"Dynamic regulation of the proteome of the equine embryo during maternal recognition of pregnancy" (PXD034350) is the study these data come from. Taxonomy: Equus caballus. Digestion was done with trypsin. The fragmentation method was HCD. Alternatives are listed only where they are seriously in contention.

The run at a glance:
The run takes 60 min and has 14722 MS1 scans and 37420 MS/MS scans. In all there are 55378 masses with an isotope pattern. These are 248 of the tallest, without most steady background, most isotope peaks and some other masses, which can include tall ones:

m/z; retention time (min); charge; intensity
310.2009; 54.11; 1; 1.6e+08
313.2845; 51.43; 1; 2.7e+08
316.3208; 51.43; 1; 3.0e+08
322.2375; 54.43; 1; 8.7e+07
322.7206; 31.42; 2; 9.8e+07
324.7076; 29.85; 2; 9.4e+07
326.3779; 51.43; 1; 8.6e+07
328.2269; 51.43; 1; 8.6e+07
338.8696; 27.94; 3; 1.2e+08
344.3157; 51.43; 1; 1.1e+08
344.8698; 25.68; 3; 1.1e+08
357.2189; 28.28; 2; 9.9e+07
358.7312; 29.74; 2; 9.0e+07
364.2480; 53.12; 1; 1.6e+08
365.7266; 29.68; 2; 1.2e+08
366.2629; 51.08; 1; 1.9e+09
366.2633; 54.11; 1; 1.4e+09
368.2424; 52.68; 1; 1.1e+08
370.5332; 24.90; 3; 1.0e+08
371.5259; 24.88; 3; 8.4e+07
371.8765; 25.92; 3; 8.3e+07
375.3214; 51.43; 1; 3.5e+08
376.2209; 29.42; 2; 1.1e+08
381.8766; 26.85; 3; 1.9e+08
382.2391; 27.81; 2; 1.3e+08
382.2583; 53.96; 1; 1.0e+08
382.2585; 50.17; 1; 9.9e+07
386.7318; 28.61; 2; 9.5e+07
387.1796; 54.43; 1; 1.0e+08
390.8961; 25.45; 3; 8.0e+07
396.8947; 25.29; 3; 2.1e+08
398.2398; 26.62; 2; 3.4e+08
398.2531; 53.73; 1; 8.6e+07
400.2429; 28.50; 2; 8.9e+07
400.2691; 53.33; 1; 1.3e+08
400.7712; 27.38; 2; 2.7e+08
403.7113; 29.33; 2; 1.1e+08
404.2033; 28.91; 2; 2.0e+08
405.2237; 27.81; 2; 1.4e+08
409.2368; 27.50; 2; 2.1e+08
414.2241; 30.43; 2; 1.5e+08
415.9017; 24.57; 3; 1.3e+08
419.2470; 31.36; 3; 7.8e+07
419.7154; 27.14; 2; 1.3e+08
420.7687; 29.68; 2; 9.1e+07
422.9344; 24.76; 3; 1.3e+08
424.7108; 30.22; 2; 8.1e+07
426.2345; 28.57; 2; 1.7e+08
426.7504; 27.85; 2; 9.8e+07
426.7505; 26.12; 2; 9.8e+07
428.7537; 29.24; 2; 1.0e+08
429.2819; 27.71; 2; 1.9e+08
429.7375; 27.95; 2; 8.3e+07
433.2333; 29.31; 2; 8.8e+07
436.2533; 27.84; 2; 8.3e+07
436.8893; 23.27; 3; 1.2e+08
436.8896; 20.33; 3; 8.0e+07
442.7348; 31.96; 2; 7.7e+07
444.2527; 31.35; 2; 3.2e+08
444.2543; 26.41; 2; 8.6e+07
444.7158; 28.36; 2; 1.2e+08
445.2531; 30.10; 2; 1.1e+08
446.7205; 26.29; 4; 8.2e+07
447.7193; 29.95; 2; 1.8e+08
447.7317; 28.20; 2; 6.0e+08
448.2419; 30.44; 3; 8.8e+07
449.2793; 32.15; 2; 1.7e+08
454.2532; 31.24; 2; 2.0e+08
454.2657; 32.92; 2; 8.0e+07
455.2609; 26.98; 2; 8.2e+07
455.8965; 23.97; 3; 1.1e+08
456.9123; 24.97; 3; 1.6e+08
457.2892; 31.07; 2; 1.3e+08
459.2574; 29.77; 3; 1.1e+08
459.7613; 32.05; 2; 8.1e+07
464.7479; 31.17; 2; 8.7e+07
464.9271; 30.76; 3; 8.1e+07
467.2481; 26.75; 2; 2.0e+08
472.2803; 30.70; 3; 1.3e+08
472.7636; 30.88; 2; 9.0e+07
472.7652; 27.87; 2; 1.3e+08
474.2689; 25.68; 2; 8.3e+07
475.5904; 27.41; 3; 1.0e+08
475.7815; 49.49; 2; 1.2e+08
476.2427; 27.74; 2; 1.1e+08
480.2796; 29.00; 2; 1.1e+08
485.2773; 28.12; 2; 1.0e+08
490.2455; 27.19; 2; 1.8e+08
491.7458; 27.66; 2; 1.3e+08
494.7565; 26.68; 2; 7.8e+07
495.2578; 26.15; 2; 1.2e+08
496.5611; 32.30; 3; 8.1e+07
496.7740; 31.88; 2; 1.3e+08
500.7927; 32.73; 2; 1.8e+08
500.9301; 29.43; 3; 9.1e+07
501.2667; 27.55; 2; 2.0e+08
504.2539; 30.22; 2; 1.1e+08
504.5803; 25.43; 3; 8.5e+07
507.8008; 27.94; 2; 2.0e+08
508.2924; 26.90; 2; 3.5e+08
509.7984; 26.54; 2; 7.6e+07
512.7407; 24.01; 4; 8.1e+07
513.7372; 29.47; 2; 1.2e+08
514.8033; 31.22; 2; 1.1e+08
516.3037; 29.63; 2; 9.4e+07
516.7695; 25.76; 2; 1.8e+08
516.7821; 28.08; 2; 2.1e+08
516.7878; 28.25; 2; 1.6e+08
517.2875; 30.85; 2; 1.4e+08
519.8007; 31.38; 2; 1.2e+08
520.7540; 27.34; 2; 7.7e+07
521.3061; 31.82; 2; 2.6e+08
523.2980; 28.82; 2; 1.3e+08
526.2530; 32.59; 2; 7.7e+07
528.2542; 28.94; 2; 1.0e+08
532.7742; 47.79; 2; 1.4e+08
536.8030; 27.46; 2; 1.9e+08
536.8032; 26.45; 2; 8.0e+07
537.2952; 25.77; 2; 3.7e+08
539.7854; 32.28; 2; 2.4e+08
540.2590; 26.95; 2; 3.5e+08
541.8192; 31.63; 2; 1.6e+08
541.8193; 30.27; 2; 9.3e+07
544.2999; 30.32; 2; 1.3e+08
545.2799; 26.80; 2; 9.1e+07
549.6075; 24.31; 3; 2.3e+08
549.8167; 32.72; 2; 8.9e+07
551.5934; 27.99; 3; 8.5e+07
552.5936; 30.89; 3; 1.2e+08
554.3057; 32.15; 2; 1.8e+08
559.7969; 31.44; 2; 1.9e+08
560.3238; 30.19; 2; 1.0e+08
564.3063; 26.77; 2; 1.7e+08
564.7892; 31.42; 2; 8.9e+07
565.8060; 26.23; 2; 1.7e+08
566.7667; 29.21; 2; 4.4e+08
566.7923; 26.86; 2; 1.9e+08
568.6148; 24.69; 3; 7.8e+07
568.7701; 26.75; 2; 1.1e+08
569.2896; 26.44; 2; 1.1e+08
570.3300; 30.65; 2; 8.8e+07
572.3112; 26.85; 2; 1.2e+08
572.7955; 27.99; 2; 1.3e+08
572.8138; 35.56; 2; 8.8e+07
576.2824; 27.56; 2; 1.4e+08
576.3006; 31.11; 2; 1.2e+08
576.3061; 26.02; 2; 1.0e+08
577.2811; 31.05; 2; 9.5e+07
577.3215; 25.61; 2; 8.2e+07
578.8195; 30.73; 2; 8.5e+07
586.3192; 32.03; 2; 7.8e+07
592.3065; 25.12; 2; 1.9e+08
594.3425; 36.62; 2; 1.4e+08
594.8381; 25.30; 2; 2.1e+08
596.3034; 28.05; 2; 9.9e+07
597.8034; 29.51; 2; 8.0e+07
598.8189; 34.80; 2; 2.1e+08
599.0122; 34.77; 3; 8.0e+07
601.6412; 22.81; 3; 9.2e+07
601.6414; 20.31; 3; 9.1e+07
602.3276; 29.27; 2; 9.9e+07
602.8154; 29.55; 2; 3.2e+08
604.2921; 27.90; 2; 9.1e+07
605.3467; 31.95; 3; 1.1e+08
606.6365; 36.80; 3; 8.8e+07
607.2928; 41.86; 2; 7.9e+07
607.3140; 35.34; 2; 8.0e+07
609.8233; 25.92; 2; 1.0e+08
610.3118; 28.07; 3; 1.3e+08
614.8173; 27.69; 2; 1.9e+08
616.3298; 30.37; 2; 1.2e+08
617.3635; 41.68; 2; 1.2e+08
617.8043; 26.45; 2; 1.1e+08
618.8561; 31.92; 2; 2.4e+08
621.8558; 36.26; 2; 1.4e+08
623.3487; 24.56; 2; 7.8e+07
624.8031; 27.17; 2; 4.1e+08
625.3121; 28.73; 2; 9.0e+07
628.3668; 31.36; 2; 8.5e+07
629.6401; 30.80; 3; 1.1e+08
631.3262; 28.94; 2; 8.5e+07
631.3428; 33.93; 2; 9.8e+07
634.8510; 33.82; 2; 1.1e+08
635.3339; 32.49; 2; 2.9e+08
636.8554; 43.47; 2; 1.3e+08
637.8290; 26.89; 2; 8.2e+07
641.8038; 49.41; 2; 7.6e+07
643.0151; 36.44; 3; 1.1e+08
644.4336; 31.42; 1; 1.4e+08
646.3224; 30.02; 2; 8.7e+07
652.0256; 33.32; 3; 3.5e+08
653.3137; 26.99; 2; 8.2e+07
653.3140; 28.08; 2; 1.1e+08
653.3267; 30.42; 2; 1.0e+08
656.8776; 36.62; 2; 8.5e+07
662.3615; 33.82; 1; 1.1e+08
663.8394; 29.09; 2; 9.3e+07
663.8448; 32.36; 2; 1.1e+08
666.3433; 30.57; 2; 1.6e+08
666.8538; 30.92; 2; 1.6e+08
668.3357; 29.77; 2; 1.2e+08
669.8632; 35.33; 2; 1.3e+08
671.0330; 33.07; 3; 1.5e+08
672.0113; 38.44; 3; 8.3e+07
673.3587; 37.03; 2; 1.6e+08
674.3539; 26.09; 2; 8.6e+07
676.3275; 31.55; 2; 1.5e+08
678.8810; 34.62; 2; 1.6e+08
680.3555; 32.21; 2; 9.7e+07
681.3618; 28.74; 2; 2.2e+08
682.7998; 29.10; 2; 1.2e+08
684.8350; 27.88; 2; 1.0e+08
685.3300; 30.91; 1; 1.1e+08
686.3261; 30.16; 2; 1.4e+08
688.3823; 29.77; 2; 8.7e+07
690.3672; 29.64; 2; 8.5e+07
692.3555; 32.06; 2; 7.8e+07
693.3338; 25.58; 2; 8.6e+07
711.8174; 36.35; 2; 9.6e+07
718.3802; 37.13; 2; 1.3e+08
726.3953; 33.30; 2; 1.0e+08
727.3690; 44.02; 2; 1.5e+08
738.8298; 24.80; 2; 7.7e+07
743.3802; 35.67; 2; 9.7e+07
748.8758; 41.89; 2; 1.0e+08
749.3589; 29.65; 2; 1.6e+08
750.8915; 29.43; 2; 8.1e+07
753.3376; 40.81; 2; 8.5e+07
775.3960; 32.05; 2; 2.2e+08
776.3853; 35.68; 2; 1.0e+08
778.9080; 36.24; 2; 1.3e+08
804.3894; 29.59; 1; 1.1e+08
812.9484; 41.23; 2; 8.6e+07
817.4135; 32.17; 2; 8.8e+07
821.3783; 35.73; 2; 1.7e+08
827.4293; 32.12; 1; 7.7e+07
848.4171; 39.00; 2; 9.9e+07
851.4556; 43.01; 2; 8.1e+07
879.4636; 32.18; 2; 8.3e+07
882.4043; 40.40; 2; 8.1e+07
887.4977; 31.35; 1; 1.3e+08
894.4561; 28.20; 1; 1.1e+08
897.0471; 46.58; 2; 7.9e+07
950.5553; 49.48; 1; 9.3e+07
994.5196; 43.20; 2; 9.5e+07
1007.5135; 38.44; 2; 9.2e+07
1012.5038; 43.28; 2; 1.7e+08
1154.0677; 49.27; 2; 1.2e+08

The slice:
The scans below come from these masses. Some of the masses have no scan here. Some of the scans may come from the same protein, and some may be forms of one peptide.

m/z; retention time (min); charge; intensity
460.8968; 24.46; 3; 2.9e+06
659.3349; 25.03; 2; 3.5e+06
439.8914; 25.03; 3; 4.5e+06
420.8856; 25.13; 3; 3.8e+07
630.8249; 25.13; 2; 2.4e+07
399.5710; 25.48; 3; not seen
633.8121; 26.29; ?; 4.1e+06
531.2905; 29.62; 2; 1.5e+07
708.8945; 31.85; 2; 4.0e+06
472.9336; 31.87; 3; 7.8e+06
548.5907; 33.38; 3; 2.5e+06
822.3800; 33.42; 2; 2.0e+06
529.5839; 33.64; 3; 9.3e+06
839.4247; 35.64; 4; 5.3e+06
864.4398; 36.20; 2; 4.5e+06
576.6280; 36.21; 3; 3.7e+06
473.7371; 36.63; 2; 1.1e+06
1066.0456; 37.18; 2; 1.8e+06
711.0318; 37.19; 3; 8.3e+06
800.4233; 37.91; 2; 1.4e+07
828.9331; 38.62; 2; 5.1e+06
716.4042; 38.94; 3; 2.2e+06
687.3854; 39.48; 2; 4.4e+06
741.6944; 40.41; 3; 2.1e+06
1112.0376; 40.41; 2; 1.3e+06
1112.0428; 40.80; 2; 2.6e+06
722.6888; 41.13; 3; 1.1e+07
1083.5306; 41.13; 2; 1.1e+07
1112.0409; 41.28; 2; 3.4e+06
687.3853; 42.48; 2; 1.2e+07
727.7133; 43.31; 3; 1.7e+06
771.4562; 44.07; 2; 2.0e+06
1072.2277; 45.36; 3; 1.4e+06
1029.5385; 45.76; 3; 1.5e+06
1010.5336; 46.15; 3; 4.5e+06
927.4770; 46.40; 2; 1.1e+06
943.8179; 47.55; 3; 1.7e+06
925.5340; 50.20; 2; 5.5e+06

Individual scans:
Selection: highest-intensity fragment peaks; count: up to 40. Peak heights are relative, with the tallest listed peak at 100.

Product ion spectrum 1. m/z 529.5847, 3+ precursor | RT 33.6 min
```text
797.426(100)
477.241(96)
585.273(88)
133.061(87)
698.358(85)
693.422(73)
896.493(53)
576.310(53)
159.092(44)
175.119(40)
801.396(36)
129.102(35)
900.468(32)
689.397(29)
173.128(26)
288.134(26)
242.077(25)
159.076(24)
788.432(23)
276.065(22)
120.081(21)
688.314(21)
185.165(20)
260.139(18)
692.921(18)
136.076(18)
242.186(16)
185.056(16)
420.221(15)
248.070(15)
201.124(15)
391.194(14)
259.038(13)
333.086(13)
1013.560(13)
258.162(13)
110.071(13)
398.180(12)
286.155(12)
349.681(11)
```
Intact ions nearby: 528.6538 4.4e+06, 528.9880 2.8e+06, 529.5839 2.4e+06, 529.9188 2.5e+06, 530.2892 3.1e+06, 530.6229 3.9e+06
Leading candidate: DC[+57.0215]GATWVVLGHSER
Probability: 99%
Competing matches: none
From: Triosephosphate isomerase (TPI1, F6TZS9)
Fragment annotation:
110.071  immonium H
159.092  immonium W
175.119  y1
248.070  a2
276.065  b2
333.086  b3
349.681  y6²⁺
391.194  y3
585.273  y5
698.358  y6
797.426  y7
896.493  y8

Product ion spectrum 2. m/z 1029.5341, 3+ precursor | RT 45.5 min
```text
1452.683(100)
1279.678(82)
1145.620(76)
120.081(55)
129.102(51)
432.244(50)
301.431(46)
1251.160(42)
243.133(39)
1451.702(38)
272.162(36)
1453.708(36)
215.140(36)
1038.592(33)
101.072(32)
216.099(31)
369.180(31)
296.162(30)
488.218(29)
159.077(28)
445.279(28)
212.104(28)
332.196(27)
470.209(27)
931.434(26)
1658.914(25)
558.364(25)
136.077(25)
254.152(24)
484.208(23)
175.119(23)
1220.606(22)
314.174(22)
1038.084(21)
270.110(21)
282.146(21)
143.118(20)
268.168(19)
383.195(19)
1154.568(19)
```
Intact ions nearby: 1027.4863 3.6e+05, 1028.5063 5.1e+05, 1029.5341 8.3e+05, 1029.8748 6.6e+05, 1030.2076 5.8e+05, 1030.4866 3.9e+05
Leading candidate: no peptide assigned

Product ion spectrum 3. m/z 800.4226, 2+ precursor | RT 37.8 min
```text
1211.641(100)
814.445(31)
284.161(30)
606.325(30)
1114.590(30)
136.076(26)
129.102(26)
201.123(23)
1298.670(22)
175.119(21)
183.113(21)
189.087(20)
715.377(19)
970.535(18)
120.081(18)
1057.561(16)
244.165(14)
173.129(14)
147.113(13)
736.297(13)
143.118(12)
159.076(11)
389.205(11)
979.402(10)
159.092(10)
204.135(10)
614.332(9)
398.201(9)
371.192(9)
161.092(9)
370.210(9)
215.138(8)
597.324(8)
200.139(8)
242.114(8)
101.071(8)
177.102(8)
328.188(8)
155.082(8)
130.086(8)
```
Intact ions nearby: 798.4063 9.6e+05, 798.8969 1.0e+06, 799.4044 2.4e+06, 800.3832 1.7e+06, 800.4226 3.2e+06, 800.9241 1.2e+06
Leading candidate: TSLSPGSGVVTYYLR
Probability: 99%
Competing matches: none
From: Cytoplasmic aconitate hydratase (ACO1, A0A9L0STE1)
Fragment annotation:
136.076  immonium Y
155.082  internal-PG
161.092  a2
173.129  internal-SL-CO
175.119  y1
183.113  internal-SL-H2O
189.087  b2
201.123  internal-SL
242.114  internal-SPG
284.161  b3-H2O
371.192  b4-H2O
389.205  b4
398.201  internal-PGSGV
597.324  y11-H2O²⁺
606.325  y11²⁺
614.332  y4
715.377  y5
814.445  y6
970.535  y8
1057.561  y9
1114.590  y10
1211.641  y11
1298.670  y12

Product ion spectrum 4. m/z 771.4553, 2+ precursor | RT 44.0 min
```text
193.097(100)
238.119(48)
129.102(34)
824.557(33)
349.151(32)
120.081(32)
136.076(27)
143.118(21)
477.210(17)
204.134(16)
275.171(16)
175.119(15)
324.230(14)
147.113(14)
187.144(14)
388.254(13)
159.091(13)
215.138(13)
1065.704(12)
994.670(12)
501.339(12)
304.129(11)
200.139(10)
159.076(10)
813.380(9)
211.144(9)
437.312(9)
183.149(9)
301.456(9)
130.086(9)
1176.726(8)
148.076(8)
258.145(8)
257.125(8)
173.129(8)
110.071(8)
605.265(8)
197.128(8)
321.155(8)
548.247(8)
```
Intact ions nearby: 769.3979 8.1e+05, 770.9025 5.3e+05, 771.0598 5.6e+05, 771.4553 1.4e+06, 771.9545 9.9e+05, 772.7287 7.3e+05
Leading candidate: [+57.0215]-YQQAGLPLIILAGK
Probability: 75%
Competing matches: none
From: Cytoplasmic aconitate hydratase (ACO1, A0A9L0STE1), if the peptide is right
Fragment annotation:
129.102  y1-H2O
130.086  y1-NH3
136.076  immonium Y
147.113  y1
183.149  internal-LP-CO
193.097  a1
204.134  y2
211.144  internal-LP
257.125  internal-QQ
258.145  y3-NH3
275.171  y3
321.155  a2
324.230  internal-LPL
349.151  b2
388.254  y4
437.312  internal-LPLI
477.210  b3
501.339  y5
548.247  b4
605.265  b5
824.557  y8
994.670  y10
1065.704  y11
1176.726  y12-NH3

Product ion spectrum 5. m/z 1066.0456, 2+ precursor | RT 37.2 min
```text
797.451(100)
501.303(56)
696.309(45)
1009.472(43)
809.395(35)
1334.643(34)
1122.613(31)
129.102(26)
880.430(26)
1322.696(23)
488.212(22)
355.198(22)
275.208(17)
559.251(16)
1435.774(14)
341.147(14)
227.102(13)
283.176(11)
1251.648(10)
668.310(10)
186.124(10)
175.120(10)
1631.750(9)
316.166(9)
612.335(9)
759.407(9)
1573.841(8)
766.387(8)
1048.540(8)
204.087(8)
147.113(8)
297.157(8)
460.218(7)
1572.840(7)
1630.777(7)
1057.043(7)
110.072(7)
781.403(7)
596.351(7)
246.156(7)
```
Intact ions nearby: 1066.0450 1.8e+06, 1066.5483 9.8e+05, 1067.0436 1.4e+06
Leading candidate: [+42.0106]-SNPFAHLAEPLDPAQPEKK
Probability: 98%
Competing matches: none
From: Cytoplasmic aconitate hydratase (ACO1, A0A9L0STE1)
Fragment annotation:
110.072  immonium H
129.102  y1-H2O
147.113  y1
227.102  internal-EP
275.208  y2
297.157  internal-PAQ
316.166  internal-PFA
341.147  b3
355.198  internal-PEK
460.218  a4
488.212  b4
501.303  y4
559.251  b5
612.335  y5-NH3
668.310  a6
696.309  b6
781.403  a7
797.451  y7
809.395  b7
880.430  b8
1009.472  b9
1057.043  parent-H2O²⁺
1122.613  y10
1251.648  y11
1322.696  y12
1334.643  b12
1435.774  y13
1572.840  y14
1573.841  y14 isotope
1630.777  b15

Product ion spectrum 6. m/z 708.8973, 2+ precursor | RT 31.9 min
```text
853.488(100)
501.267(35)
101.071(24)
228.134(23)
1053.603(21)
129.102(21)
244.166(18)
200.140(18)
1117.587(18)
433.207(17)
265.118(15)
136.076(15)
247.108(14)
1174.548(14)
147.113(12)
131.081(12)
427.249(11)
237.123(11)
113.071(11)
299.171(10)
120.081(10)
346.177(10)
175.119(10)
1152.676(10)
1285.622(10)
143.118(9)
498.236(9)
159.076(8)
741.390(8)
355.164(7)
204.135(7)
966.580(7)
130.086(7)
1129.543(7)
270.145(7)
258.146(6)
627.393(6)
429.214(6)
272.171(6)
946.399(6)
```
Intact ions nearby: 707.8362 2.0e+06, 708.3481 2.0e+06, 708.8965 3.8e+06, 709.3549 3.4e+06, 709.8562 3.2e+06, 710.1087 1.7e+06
Leading candidate: YTVSIPENLKPR
Probability: 99%
Competing matches: none
From: Cytoplasmic aconitate hydratase (ACO1, A0A9L0STE1)
Fragment annotation:
136.076  immonium Y
175.119  y1
200.140  internal-NL-CO
228.134  internal-NL
237.123  a2
247.108  b2-H2O
265.118  b2
272.171  y2
346.177  b3-H2O
427.249  y7²⁺
433.207  b4-H2O
627.393  y5
853.488  y7
966.580  y8
1053.603  y9
1152.676  y10

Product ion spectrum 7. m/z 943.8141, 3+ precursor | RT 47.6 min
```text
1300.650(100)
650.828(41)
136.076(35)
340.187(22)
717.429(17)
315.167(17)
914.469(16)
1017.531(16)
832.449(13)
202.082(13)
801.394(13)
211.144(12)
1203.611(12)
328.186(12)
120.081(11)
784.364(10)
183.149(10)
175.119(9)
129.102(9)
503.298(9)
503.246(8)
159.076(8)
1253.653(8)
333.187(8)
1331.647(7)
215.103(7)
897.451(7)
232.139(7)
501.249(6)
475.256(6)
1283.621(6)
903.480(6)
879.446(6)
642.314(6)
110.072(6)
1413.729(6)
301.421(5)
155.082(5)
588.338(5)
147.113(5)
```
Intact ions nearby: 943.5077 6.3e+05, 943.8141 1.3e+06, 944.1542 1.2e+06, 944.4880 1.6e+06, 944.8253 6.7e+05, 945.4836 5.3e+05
Leading candidate: unknown

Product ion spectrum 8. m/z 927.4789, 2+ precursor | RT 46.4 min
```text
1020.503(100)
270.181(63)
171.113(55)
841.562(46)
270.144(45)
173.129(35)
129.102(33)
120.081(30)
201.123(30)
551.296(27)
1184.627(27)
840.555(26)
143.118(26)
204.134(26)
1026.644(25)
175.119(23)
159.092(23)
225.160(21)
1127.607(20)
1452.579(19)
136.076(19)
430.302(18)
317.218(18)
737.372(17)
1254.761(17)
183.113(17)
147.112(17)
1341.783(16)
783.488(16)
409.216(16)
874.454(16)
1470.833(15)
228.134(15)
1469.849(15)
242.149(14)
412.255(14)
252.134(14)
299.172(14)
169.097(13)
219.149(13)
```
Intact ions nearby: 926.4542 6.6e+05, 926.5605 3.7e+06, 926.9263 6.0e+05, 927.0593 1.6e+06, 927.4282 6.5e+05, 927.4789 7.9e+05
Leading candidate: FVEFFGPGVAQ[+0.9840]LSIADR
Probability: 50%
Competing matches: none
From: Cytoplasmic aconitate hydratase (ACO1, A0A9L0STE1), if the peptide is right
Fragment annotation:
120.081  immonium F
175.119  y1
219.149  a2
874.454  y8
1127.607  y11
1184.627  y12

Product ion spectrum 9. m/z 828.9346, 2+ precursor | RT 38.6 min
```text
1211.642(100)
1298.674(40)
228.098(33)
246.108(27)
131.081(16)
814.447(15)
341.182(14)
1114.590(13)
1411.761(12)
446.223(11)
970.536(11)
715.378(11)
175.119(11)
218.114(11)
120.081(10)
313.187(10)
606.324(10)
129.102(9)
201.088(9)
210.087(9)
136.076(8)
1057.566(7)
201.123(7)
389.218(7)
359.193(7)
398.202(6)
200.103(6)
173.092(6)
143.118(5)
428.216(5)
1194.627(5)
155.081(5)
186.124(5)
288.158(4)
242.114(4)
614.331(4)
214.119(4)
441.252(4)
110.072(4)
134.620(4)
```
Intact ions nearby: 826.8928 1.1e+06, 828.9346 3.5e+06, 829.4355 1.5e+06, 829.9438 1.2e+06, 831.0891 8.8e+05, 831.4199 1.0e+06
Against scan 3, this peptide measures about 57.02 Da heavier. Shared peaks include scan 3's y5, y6, y8, y9, y10, y11, y11²⁺ and y12. Moved by the same mass: that scan's b2 to 246.108, b4 to 446.223.
Leading candidate: [+57.0215]-TSLSPGSGVVTYYLR
Probability: 60%
Competing matches: none
From: Cytoplasmic aconitate hydratase (ACO1, A0A9L0STE1), if the peptide is right
Fragment annotation:
131.081  a1
136.076  immonium Y
155.081  internal-PG
175.119  y1
201.123  internal-SL
218.114  a2
228.098  b2-H2O
242.114  internal-SPG
246.108  b2
288.158  internal-SLS
341.182  b3-H2O
359.193  b3
398.202  internal-PGSGV
428.216  b4-H2O
446.223  b4
606.324  y11²⁺
614.331  y4
715.378  y5
814.447  y6
970.536  y8
1057.566  y9
1114.590  y10
1194.627  y11-NH3
1211.642  y11
1298.674  y12
1411.761  y13

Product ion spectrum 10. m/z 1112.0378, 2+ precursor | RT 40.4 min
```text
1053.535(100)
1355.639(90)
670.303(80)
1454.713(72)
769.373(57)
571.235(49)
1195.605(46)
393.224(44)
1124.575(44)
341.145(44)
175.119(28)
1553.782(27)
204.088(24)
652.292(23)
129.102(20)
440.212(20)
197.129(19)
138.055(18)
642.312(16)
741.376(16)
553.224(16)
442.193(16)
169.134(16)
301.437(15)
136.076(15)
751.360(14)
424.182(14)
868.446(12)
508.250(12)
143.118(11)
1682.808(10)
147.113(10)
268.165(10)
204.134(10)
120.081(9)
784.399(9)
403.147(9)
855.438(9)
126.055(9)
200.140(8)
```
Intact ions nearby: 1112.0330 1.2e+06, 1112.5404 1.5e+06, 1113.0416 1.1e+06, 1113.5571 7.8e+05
Leading candidate: VPAD[+57.0215]TEVVC[+57.0215]AAPTAYIDFAR
Probability: 90%
Competing matches: none
From: Triosephosphate isomerase (TPI1, F6TZS9)
Fragment annotation:
120.081  immonium F
136.076  immonium Y
169.134  a2
175.119  y1
197.129  b2
268.165  b3
341.145  internal-PAD[+57.0215]
393.224  y3
403.147  internal-D[+57.0215]TE
440.212  b4
442.193  internal-PAD[+57.0215]T
508.250  y4
571.235  internal-PAD[+57.0215]TE
642.312  a6
652.292  b6-H2O
670.303  b6
741.376  a7
751.360  b7-H2O
769.373  b7
784.399  y6
855.438  y7
868.446  b8
1053.535  y9
1124.575  y10
1195.605  y11
1355.639  y12
1454.713  y13
1553.782  y14
1682.808  y15

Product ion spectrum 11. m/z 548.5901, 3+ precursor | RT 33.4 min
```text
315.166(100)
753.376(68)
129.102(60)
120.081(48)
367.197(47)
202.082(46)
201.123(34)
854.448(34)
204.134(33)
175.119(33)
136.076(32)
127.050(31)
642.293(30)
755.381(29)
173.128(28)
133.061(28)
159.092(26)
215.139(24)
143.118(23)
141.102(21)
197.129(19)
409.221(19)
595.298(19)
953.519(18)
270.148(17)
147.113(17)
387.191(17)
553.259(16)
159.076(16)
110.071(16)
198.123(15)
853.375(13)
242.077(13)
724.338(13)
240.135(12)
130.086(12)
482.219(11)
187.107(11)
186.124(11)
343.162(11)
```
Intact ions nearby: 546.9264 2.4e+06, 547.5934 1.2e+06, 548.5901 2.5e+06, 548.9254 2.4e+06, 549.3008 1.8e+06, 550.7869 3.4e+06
Leading candidate: DC[+57.0215]GATWVVLGH[+57.0215]SER
Probability: 25%
Competing matches: DC[+57.0215]GATWVVLGHSE[+57.0215]R (15%)
From: Triosephosphate isomerase (TPI1, F6TZS9), if the peptide is right
Fragment annotation, taking the likeliest candidate:
110.071  immonium H
159.092  immonium W
175.119  y1
642.293  y5
755.381  y6
854.448  y7
953.519  y8

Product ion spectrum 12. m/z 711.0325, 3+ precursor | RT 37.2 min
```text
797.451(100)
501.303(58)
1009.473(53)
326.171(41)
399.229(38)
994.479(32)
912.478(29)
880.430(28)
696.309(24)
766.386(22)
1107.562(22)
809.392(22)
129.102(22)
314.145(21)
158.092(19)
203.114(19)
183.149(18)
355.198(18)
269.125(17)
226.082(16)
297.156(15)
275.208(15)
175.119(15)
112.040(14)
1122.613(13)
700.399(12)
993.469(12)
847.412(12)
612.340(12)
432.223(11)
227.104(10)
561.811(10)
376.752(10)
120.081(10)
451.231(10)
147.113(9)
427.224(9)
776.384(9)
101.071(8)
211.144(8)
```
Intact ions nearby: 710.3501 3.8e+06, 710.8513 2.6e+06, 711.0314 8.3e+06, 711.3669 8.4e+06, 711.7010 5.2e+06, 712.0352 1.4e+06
Same neutral mass as scan 5, at another charge and at about the same time. Shared peaks include that scan's b7, b8, b9, y1, y2, y4, y7 and y10.
Leading candidate: [+42.0106]-SNPFAHLAEPLDPAQPEKK
Probability: 99%
Competing matches: none
From: Cytoplasmic aconitate hydratase (ACO1, A0A9L0STE1)
Fragment annotation:
101.071  immonium Q
120.081  immonium F
129.102  y1-H2O
147.113  y1
183.149  internal-PL-CO
211.144  internal-PL
226.082  b2-H2O
227.104  internal-EP
275.208  y2
297.156  internal-PAQ
326.171  internal-PLD
355.198  internal-PEK
399.229  y7²⁺
451.231  internal-HLAE
501.303  y4
561.811  y10²⁺
612.340  y5-NH3
696.309  b6
700.399  y6
797.451  y7
809.392  b7
880.430  b8
912.478  y8
1009.473  b9
1122.613  y10

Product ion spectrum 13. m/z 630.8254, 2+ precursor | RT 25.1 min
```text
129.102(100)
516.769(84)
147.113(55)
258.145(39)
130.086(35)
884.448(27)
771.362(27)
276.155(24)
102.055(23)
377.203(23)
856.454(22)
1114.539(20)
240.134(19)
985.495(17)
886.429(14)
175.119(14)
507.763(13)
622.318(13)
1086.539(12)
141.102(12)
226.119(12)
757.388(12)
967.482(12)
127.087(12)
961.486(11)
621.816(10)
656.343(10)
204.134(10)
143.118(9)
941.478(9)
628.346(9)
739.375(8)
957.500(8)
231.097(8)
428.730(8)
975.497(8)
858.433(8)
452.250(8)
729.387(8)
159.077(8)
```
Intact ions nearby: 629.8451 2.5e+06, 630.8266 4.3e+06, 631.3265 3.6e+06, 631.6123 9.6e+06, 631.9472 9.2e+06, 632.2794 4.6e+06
Leading candidate: LDEREAGITEK
Probability: 99%
Competing matches: none
From: Triosephosphate isomerase (TPI1, F6TZS9)
Fragment annotation:
102.055  immonium E
129.102  y1-H2O
130.086  y1-NH3
147.113  y1
231.097  internal-TE
258.145  y2-H2O
276.155  y2
377.203  y3
452.250  y8²⁺
507.763  y9-H2O²⁺
516.769  y9²⁺
621.816  parent-H2O²⁺
622.318  parent-H2O²⁺ isotope
771.362  b7
856.454  a8
884.448  b8
957.500  a9
967.482  b9-H2O
985.495  b9
1086.539  a10
1114.539  b10

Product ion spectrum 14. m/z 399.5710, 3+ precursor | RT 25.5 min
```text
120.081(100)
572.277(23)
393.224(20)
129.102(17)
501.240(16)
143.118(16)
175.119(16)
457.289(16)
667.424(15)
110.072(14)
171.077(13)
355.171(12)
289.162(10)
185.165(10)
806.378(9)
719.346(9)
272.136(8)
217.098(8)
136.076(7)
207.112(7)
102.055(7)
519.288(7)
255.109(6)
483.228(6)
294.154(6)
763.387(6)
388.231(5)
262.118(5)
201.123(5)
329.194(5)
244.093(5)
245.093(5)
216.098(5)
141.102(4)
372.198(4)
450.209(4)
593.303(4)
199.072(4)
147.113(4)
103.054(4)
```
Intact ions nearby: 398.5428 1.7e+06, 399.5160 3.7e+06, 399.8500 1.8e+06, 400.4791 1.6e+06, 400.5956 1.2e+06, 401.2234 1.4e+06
Leading candidate: IVSTEPLPGRK
Probability: 90%
Competing matches: none
From: La-related protein 7 (LARP7, F6TTD3)
Fragment annotation:
102.055  immonium E
129.102  y1-H2O
147.113  y1
185.165  a2
457.289  y4
667.424  y6

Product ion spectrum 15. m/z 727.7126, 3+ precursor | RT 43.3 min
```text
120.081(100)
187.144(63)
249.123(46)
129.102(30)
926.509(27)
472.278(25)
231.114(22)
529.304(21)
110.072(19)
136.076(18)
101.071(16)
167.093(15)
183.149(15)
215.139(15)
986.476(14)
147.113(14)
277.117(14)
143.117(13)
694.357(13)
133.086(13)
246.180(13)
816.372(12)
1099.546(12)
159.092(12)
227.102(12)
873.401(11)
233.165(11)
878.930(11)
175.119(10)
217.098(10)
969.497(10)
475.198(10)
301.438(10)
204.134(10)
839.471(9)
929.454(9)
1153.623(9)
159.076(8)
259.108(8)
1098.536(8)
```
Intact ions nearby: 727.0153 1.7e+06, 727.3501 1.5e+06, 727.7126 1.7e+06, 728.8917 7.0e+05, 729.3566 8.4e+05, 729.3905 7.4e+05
Leading candidate: TLGSVGEPINLEAWEWLHK at M+2
Probability: 60%
Competing matches: none
From: Acetyl-coenzyme A synthetase (ACSS1, A0A3Q2GZH4), if the peptide is right
Fragment annotation:
110.072  immonium H
129.102  y1-H2O
147.113  y1
159.092  immonium W
187.144  a2
215.139  b2
694.357  y5-H2O
969.497  y7
1098.536  y8
1099.546  y8 isotope

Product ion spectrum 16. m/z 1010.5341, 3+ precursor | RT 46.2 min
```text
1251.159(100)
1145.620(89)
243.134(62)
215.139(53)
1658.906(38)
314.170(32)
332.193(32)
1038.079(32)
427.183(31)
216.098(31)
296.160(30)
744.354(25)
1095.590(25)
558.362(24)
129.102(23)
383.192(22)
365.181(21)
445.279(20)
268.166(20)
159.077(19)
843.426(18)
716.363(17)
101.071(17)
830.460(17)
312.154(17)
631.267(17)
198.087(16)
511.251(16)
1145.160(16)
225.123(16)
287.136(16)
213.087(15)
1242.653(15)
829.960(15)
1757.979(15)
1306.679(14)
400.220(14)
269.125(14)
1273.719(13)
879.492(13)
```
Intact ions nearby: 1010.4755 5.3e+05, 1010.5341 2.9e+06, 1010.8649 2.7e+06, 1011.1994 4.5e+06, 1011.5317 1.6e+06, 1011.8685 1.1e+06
Leading candidate: ELASQPDVDGFLVGGASLKPEFVDIINAK
Probability: 90%
Competing matches: none
From: Triosephosphate isomerase (TPI1, F6TZS9)
Fragment annotation:
101.071  immonium Q
129.102  y1-H2O
159.077  internal-AS
198.087  internal-SQ-H2O
213.087  internal-PD
215.139  a2
216.098  internal-SQ
225.123  b2-H2O
243.134  b2
269.125  internal-ASQ-H2O
287.136  internal-ASQ
296.160  b3-H2O
312.154  internal-PDV
314.170  b3
332.193  y3
383.192  b4-H2O
400.220  internal-LASQ
427.183  internal-PDVD
445.279  y4
511.251  b5-H2O
558.362  y5
829.960  y16²⁺
830.460  y16²⁺ isotope
879.492  y17²⁺
1038.079  y20²⁺
1095.590  y21²⁺
1145.620  y10
1242.653  y24-NH3²⁺
1251.159  y24²⁺
1273.719  y11
1306.679  y25-NH3²⁺
1658.906  y16
1757.979  y17

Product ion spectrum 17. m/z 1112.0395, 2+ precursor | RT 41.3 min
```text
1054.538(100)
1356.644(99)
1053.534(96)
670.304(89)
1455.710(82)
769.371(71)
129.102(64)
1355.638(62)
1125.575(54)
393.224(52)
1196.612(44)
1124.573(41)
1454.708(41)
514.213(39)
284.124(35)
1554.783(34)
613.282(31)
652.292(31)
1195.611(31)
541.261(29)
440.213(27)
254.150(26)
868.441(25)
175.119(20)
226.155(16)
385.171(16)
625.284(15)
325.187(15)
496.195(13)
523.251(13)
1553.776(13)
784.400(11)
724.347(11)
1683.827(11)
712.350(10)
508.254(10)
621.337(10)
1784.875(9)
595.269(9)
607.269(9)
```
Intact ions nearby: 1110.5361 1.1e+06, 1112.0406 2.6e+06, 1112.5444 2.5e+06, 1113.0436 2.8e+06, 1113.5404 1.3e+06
The same precursor as scan 10. A modification may sit on another residue here, which would move the fragments between the two sites. Recurring here: scan 10's y4, y6, y9, y10, y11, y12, y13 and y14.
Leading candidate: [+57.0215]-VPADTEVVC[+57.0215]AAPTAYIDFAR
Probability: 75%
Competing matches: none
From: Triosephosphate isomerase (TPI1, F6TZS9), if the peptide is right
Fragment annotation:
129.102  a1
175.119  y1
226.155  a2
254.150  b2
284.124  internal-PAD
325.187  b3
385.171  internal-PADT
393.224  y3
440.213  b4
508.254  y4
514.213  internal-PADTE
523.251  b5-H2O
541.261  b5
613.282  internal-PADTEV
621.337  y5
652.292  b6-H2O
670.304  b6
769.371  b7
784.400  y6
868.441  b8
1053.534  y9
1054.538  y9 isotope
1124.573  y10
1125.575  y10 isotope
1195.611  y11
1196.612  y11 isotope
1355.638  y12
1356.644  y12 isotope
1454.708  y13
1553.776  y14

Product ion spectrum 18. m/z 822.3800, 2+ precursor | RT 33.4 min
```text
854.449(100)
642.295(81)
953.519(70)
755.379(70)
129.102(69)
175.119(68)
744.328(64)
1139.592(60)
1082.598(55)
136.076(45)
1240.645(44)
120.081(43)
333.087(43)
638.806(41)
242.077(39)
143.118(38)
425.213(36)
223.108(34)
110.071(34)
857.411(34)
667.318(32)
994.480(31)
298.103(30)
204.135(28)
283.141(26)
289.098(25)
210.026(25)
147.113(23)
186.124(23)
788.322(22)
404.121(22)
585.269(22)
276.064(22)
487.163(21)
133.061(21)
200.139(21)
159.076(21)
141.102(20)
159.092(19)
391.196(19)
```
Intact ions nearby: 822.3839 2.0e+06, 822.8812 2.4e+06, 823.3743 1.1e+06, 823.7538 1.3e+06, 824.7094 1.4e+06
Relative to scan 1, this peptide measures about 57.01 Da heavier. Recurring here: scan 1's b2, b3, y1 and y3. Shifted by that mass: that scan's y5 to 642.295, y6 to 755.379, y7 to 854.449, y8 to 953.519.
Leading candidate: DC[+57.0215]GATWVVLGH[+57.0215]SER
Probability: 70%
Competing matches: DC[+57.0215]GATWVVLGHSE[+57.0215]R (5%)
From: Triosephosphate isomerase (TPI1, F6TZS9), if the peptide is right
Fragment annotation, taking the likeliest candidate:
110.071  immonium H
159.092  immonium W
175.119  y1
276.064  b2
289.098  internal-C[+57.0215]GA
333.087  b3
391.196  y3
404.121  b4
487.163  b5-H2O
585.269  y4
642.295  y5
755.379  y6
854.449  y7
953.519  y8
1139.592  y9
1240.645  y10

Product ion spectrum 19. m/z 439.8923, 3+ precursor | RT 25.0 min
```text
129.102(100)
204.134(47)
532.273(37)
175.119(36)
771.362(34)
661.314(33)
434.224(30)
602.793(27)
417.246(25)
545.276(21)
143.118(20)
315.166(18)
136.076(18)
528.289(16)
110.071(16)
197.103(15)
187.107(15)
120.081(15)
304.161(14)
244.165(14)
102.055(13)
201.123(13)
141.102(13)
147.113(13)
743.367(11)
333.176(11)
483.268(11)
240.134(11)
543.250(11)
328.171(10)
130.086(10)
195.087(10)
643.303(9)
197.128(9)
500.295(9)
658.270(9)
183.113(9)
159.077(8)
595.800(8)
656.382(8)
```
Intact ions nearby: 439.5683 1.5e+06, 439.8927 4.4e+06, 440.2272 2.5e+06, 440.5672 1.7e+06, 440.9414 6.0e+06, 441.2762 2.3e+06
Against scan 13, this peptide measures about 57.02 Da heavier. Shared peaks include scan 13's b7 and y1. Shifted by that mass, divided by the ion's charge: that scan's y2 to 333.176, y3 to 434.224, y9²⁺ to 545.276.
Leading candidate: LDEREAGITE[+57.0215]K
Probability: 75%
Competing matches: none
From: Triosephosphate isomerase (TPI1, F6TZS9), if the peptide is right
Fragment annotation:
102.055  immonium E
129.102  y1-H2O
130.086  y1-NH3
147.113  y1
201.123  a2
315.166  y2-H2O
333.176  y2
434.224  y3
545.276  y9²⁺
602.793  y10²⁺
643.303  b5
743.367  a7
771.362  b7

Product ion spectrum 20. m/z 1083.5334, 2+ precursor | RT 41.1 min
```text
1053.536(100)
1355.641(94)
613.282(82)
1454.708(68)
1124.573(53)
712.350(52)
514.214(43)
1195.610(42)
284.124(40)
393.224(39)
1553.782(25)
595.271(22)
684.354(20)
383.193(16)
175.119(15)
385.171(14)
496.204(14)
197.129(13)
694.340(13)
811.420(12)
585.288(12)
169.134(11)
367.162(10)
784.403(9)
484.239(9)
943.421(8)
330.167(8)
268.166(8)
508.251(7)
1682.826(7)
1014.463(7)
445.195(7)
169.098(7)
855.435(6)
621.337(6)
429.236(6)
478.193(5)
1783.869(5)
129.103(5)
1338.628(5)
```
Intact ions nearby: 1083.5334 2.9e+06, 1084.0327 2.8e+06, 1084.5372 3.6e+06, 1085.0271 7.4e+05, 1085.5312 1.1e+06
Compared with scan 10, this peptide measures about 57.01 Da lighter. Shared peaks include scan 10's y7, y9, y10, y11, y12, y13, y14 and y15. Moved by the same mass: that scan's b4 to 383.193, b6 to 613.282, b7 to 712.350, b8 to 811.420.
Leading candidate: VPADTEVVC[+57.0215]AAPTAYIDFAR
Probability: 99%
Competing matches: none
From: Triosephosphate isomerase (TPI1, F6TZS9)
Fragment annotation:
169.098  internal-PA
169.134  a2
175.119  y1
197.129  b2
268.166  b3
284.124  internal-PAD
330.167  internal-TEV
383.193  b4
385.171  internal-PADT
393.224  y3
429.236  internal-TEVV
445.195  internal-DTEV
484.239  b5
508.251  y4
514.214  internal-PADTE
585.288  a6
595.271  b6-H2O
613.282  b6
621.337  y5
684.354  a7
694.340  b7-H2O
712.350  b7
784.403  y6
811.420  b8
855.435  y7
1053.536  y9
1124.573  y10
1195.610  y11
1355.641  y12
1454.708  y13
1553.782  y14
1682.826  y15
1783.869  y16

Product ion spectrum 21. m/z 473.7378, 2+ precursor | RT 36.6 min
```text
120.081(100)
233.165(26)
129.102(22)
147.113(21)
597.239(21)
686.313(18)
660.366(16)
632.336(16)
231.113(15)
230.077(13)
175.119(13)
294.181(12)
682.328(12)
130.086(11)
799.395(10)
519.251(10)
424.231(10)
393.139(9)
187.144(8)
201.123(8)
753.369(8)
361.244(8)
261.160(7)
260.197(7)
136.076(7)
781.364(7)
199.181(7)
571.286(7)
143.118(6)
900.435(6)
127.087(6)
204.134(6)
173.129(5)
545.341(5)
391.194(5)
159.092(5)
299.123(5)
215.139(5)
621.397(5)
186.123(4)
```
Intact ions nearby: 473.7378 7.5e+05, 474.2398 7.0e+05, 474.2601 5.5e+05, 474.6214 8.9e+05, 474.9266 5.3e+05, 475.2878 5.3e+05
Leading candidate: FLDNYFK
Probability: 99%
Competing matches: none
From: Acetyl-coenzyme A synthetase (ACSS1, A0A3Q2GZH4)
Fragment annotation:
120.081  immonium F
129.102  y1-H2O
130.086  y1-NH3
136.076  immonium Y
147.113  y1
230.077  internal-DN
233.165  a2
261.160  b2
294.181  y2
391.194  y6-H2O²⁺
393.139  internal-DNY
571.286  y4
686.313  y5
799.395  y6

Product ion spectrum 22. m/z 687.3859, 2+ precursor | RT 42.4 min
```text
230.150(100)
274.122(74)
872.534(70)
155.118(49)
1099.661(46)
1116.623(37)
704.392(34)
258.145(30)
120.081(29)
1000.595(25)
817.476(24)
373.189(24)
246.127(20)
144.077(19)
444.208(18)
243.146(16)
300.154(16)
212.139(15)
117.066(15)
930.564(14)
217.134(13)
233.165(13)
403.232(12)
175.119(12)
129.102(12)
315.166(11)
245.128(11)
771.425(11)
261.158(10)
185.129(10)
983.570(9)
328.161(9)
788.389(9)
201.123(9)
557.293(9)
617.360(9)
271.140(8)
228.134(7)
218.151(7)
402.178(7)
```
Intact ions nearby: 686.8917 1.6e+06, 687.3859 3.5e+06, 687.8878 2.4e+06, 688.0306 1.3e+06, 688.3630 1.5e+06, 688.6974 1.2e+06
Leading candidate: [+57.0215]-SLGELISTLNAAK
Probability: 60%
Competing matches: none
From: Triosephosphate isomerase (TPI1, F6TZS9), if the peptide is right
Fragment annotation:
117.066  a1
129.102  y1-H2O
201.123  y2-NH3
218.151  y2
230.150  a2
258.145  b2
300.154  internal-LGE
315.166  b3
403.232  y4
444.208  b4
557.293  b5
617.360  y6
704.392  y7
817.476  y8
930.564  y9
1116.623  y11

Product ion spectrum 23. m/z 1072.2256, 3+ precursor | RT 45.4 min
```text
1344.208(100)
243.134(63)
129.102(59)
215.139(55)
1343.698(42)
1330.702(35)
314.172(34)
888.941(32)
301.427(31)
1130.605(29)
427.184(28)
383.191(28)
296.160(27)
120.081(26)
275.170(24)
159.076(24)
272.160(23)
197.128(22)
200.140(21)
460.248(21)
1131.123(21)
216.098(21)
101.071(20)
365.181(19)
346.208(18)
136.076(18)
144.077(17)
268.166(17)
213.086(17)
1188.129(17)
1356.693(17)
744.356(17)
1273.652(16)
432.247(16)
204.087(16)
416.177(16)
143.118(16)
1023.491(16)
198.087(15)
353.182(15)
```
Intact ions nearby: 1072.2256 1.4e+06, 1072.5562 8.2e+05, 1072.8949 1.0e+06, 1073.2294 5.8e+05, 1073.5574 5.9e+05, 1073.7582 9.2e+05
Leading candidate: ELASQPDVDGFLVGGASLKPEFVD[+57.0215]IINAKQ
Probability: 20%
Competing matches: ELASQPDVDGFLVGGASLKPE[+57.0215]FVDIINAKQ (15%)
From: Triosephosphate isomerase (TPI1, F6TZS9), if the peptide is right
Fragment annotation, taking the likeliest candidate:
101.071  immonium Q
120.081  immonium F
198.087  internal-GAS-H2O
215.139  a2
216.098  internal-GAS
243.134  b2
272.160  internal-LAS
275.170  y2
296.160  b3-H2O
314.172  b3
346.208  y3
383.191  b4-H2O
427.184  internal-PDVD
460.248  y4
1130.605  y21²⁺
1188.129  y22²⁺
1330.702  y11
1343.698  y25²⁺
1344.208  y25²⁺ isotope

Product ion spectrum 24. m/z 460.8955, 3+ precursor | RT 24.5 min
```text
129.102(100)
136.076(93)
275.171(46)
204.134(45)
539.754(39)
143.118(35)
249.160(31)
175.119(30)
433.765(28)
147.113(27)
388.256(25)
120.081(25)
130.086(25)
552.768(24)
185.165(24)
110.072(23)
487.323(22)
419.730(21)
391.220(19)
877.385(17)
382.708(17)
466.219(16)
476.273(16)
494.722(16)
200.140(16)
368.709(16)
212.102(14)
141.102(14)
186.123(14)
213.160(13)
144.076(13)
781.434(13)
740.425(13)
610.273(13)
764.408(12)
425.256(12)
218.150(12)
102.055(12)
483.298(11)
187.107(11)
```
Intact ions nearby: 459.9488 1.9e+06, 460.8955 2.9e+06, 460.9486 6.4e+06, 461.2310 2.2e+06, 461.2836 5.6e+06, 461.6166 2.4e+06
Leading candidate: YLVQTGRDED[+57.0215]K
Probability: 10%
Competing matches: YLVQTGRD[+57.0215]EDK (10%); YLVQTGRDE[+57.0215]DK (10%)
From: Cytoplasmic aconitate hydratase (ACO1, A0A9L0STE1), if the peptide is right
Fragment annotation, taking the likeliest candidate:
102.055  immonium E
129.102  y1-H2O
130.086  y1-NH3
136.076  immonium Y
147.113  y1
249.160  a2
494.722  y8-NH3²⁺
552.768  y9²⁺
877.385  y7

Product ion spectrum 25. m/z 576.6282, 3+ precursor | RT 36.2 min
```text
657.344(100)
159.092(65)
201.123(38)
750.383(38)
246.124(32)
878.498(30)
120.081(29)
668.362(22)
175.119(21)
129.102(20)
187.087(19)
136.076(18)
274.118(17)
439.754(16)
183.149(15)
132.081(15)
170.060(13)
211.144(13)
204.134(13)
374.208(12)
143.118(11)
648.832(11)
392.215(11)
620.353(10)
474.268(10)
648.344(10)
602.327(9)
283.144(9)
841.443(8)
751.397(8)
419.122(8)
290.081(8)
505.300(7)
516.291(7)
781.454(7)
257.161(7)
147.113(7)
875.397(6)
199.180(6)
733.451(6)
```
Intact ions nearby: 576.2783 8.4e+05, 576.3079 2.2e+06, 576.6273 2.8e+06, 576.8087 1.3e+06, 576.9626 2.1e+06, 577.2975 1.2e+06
Leading candidate: DIWPTRDEIQAVER
Probability: 90%
Competing matches: none
From: Cytoplasmic aconitate hydratase (ACO1, A0A9L0STE1)
Fragment annotation:
159.092  immonium W
175.119  y1
201.123  a2
474.268  y4
602.327  y5
648.344  y11-H2O²⁺
648.832  y11-NH3²⁺
657.344  y11²⁺
750.383  y12²⁺
751.397  b6-H2O

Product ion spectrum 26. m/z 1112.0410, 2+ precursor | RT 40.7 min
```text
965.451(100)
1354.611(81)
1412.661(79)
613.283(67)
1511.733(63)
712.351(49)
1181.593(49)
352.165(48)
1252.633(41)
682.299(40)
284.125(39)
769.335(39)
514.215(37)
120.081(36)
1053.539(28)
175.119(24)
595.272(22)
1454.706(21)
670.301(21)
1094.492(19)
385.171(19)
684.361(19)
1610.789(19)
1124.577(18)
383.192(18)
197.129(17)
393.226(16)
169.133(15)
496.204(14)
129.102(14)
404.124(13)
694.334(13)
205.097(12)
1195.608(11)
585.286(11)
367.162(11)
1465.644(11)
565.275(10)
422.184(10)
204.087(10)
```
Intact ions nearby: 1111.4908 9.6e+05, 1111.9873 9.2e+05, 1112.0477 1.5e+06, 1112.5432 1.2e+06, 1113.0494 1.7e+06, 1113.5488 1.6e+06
The same precursor as scan 10 and at about the same time. A modification may sit on another residue here, which would move the fragments between the two sites. Recurring here: scan 10's b2, y1 and y3.
Leading candidate: VPADTEVVC[+57.0215]AAPTAYID[+57.0215]FAR
Probability: 65%
Competing matches: none
From: Triosephosphate isomerase (TPI1, F6TZS9), if the peptide is right
Fragment annotation:
120.081  immonium F
169.133  a2
175.119  y1
197.129  b2
284.125  internal-PAD
383.192  b4
385.171  internal-PADT
393.226  y3
514.215  internal-PADTE
565.275  y4
585.286  a6
595.272  b6-H2O
613.283  b6
684.361  a7
694.334  b7-H2O
712.351  b7
1181.593  y10
1252.633  y11
1412.661  y12
1511.733  y13
1610.789  y14

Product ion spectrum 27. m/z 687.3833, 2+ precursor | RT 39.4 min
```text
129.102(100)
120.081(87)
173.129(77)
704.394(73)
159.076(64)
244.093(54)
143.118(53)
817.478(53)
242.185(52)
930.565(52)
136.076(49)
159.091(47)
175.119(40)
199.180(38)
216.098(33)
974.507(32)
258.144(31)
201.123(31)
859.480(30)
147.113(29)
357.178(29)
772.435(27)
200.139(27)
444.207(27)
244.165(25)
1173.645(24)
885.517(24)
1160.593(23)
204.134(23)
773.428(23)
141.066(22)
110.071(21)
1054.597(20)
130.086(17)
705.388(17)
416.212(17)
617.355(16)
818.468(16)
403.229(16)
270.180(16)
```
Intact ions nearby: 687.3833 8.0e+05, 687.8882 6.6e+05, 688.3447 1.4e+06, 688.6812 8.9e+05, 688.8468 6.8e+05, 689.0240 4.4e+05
Leading candidate: SLGE[+57.0215]LISTLNAAK
Probability: 90%
Competing matches: none
From: Triosephosphate isomerase (TPI1, F6TZS9)
Fragment annotation:
129.102  y1-H2O
130.086  y1-NH3
147.113  y1
173.129  a2
200.139  y2-H2O
201.123  b2
258.144  b3
357.178  internal-LGE[+57.0215]
403.229  y4
416.212  a4
444.207  b4
617.355  y6
704.394  y7
817.478  y8
930.565  y9
1173.645  y11

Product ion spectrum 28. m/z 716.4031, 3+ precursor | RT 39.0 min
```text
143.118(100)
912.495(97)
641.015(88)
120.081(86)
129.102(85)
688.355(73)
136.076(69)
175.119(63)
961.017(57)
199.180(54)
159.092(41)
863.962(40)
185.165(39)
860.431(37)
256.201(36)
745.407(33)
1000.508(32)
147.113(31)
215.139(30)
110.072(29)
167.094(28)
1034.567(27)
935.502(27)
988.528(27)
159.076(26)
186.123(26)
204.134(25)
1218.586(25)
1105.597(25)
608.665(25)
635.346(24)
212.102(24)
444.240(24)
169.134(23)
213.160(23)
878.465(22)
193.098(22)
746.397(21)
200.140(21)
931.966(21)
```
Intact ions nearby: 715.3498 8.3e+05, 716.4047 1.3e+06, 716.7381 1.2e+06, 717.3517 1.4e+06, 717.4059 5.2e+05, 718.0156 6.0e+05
Leading candidate: IIPPGSGIIHQVNLE[+57.0215]YLAR
Probability: 25%
Competing matches: IIPPGSGIIH[+57.0215]QVNLEYLAR (10%)
From: Cytoplasmic aconitate hydratase (ACO1, A0A9L0STE1), if the peptide is right
Fragment annotation, taking the likeliest candidate:
110.072  immonium H
136.076  immonium Y
175.119  y1
199.180  a2
608.665  y16³⁺
641.015  y17³⁺
863.962  y15²⁺
912.495  y16²⁺
935.502  y7
961.017  y17²⁺
1034.567  y8

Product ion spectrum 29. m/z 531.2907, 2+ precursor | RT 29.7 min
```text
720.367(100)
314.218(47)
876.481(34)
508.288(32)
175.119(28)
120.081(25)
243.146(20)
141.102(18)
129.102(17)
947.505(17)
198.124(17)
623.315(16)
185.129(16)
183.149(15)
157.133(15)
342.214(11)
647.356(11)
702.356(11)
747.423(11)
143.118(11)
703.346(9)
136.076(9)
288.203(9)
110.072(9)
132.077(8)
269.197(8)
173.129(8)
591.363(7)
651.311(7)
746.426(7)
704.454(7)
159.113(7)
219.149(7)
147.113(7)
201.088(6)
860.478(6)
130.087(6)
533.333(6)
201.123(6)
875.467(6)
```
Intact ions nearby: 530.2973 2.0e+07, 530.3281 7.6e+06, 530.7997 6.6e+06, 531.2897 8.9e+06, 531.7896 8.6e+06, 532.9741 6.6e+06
Leading candidate: AETSSLPSIR at M+1
Probability: 30%
Competing matches: none
From: La-related protein 7 (LARP7, F6TTD3), if the peptide is right
Fragment annotation:
175.119  y1
201.088  b2
288.203  y2
860.478  y8

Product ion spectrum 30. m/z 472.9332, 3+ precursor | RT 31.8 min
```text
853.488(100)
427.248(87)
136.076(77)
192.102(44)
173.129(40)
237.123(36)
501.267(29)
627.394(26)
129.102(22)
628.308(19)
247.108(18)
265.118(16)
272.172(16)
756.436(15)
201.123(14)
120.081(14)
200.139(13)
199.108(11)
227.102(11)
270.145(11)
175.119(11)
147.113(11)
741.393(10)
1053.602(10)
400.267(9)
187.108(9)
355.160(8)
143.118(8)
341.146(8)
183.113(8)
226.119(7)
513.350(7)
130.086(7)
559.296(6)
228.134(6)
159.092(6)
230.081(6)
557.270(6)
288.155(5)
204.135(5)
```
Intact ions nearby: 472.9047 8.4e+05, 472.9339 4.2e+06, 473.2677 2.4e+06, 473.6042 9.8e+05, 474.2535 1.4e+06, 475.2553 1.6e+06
The same neutral mass as scan 6, at another charge and at about the same time. Recurring here: that scan's b2, y1, y2, y5, y7, y7²⁺ and y9.
Leading candidate: YTVSIPENLKPR
Probability: 99%
Competing matches: none
From: Cytoplasmic aconitate hydratase (ACO1, A0A9L0STE1)
Fragment annotation:
136.076  immonium Y
173.129  internal-TV-CO
175.119  y1
183.113  internal-TV-H2O
187.108  internal-VS
199.108  internal-PE-CO
200.139  internal-NL-CO
201.123  internal-TV
227.102  internal-PE
228.134  internal-NL
237.123  a2
247.108  b2-H2O
265.118  b2
270.145  internal-TVS-H2O
272.172  y2
288.155  internal-TVS
341.146  internal-PEN
400.267  y3
427.248  y7²⁺
513.350  y4
627.394  y5
756.436  y6
853.488  y7
1053.602  y9

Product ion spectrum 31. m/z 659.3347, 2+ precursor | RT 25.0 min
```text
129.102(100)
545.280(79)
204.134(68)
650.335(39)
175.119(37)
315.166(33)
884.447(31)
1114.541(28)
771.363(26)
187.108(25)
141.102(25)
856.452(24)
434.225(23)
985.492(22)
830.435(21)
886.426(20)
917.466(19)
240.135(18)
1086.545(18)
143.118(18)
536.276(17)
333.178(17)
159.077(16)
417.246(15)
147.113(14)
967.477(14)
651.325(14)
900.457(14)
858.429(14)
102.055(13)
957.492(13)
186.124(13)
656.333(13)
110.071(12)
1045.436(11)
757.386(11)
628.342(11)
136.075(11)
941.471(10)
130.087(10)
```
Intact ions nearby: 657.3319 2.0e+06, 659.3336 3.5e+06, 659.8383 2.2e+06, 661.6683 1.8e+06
Leading candidate: LDEREAGITE[+57.0215]K
Probability: 40%
Competing matches: LDEREAGITEK[+57.0215] (35%)
From: Triosephosphate isomerase (TPI1, F6TZS9), if the peptide is right
Fragment annotation, taking the likeliest candidate:
102.055  immonium E
129.102  y1-H2O
130.087  y1-NH3
147.113  y1
315.166  y2-H2O
333.178  y2
434.225  y3
536.276  y9-H2O²⁺
545.280  y9²⁺
650.335  parent-H2O²⁺
771.363  b7
856.452  a8
884.447  b8
967.477  b9-H2O
985.492  b9

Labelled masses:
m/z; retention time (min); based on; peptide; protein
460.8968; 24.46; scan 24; YLVQTGRDED[+57.0215]K (only a guess); ACO1, if the peptide is right
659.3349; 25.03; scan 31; LDEREAGITE[+57.0215]K (only a guess); TPI1, if the peptide is right
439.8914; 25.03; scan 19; LDEREAGITE[+57.0215]K (uncertain); TPI1, if the peptide is right
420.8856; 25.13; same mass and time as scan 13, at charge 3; LDEREAGITEK; TPI1
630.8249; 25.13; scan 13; LDEREAGITEK; TPI1
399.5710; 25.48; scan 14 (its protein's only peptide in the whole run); IVSTEPLPGRK; LARP7 (rests on one peptide)
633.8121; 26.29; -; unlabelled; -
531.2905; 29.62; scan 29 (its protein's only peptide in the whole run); AETSSLPSIR at M+1 (only a guess); LARP7, if the peptide is right (rests on one peptide)
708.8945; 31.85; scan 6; YTVSIPENLKPR; ACO1
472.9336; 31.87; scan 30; YTVSIPENLKPR; ACO1
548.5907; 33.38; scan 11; DC[+57.0215]GATWVVLGH[+57.0215]SER (only a guess); TPI1, if the peptide is right
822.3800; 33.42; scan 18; DC[+57.0215]GATWVVLGH[+57.0215]SER (uncertain); TPI1, if the peptide is right
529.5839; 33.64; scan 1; DC[+57.0215]GATWVVLGHSER; TPI1
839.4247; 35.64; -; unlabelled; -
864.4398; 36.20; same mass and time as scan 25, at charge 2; DIWPTRDEIQAVER; ACO1
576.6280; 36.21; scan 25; DIWPTRDEIQAVER; ACO1
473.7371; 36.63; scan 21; FLDNYFK; ACSS1
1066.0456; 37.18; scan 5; [+42.0106]-SNPFAHLAEPLDPAQPEKK; ACO1
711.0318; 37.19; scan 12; [+42.0106]-SNPFAHLAEPLDPAQPEKK; ACO1
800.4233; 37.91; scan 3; TSLSPGSGVVTYYLR; ACO1
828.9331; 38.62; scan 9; [+57.0215]-TSLSPGSGVVTYYLR (uncertain); ACO1, if the peptide is right
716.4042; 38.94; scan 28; IIPPGSGIIHQVNLE[+57.0215]YLAR (only a guess); ACO1, if the peptide is right
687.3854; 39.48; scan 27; SLGE[+57.0215]LISTLNAAK; TPI1
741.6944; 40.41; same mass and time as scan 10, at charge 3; VPAD[+57.0215]TEVVC[+57.0215]AAPTAYIDFAR; TPI1
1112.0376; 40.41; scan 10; VPAD[+57.0215]TEVVC[+57.0215]AAPTAYIDFAR; TPI1
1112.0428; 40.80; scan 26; VPADTEVVC[+57.0215]AAPTAYID[+57.0215]FAR (uncertain); TPI1, if the peptide is right
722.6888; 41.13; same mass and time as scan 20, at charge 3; VPADTEVVC[+57.0215]AAPTAYIDFAR; TPI1
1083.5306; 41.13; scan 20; VPADTEVVC[+57.0215]AAPTAYIDFAR; TPI1
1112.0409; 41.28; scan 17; [+57.0215]-VPADTEVVC[+57.0215]AAPTAYIDFAR (uncertain); TPI1, if the peptide is right
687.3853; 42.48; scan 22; [+57.0215]-SLGELISTLNAAK (uncertain); TPI1, if the peptide is right
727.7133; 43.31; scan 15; TLGSVGEPINLEAWEWLHK at M+2 (uncertain); ACSS1, if the peptide is right
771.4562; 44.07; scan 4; [+57.0215]-YQQAGLPLIILAGK (uncertain); ACO1, if the peptide is right
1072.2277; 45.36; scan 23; ELASQPDVDGFLVGGASLKPEFVD[+57.0215]IINAKQ (only a guess); TPI1, if the peptide is right
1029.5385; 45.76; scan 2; unlabelled; -
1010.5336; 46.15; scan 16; ELASQPDVDGFLVGGASLKPEFVDIINAK; TPI1
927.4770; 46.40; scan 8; FVEFFGPGVAQ[+0.9840]LSIADR (uncertain); ACO1, if the peptide is right
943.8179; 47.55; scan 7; unlabelled; -
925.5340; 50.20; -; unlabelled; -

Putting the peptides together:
- Scans 1, 10, 13, 16, 20 and 27: 5 peptides of Triosephosphate isomerase (TPI1, F6TZS9). These scans cover residues 58-90, 123-136, 169-179 and 257-285 of its 286 residues. Scans 11, 17, 18, 19, 22, 23, 26 and 31 may belong here too.
- Scans 3, 5, 6, 12, 25 and 30: 4 peptides of Cytoplasmic aconitate hydratase (ACO1, A0A9L0STE1). These scans cover residues 119-137, 586-600, 705-718 and 952-963 of its 1006 residues. Scans 4, 8, 9, 24 and 28 may belong here too.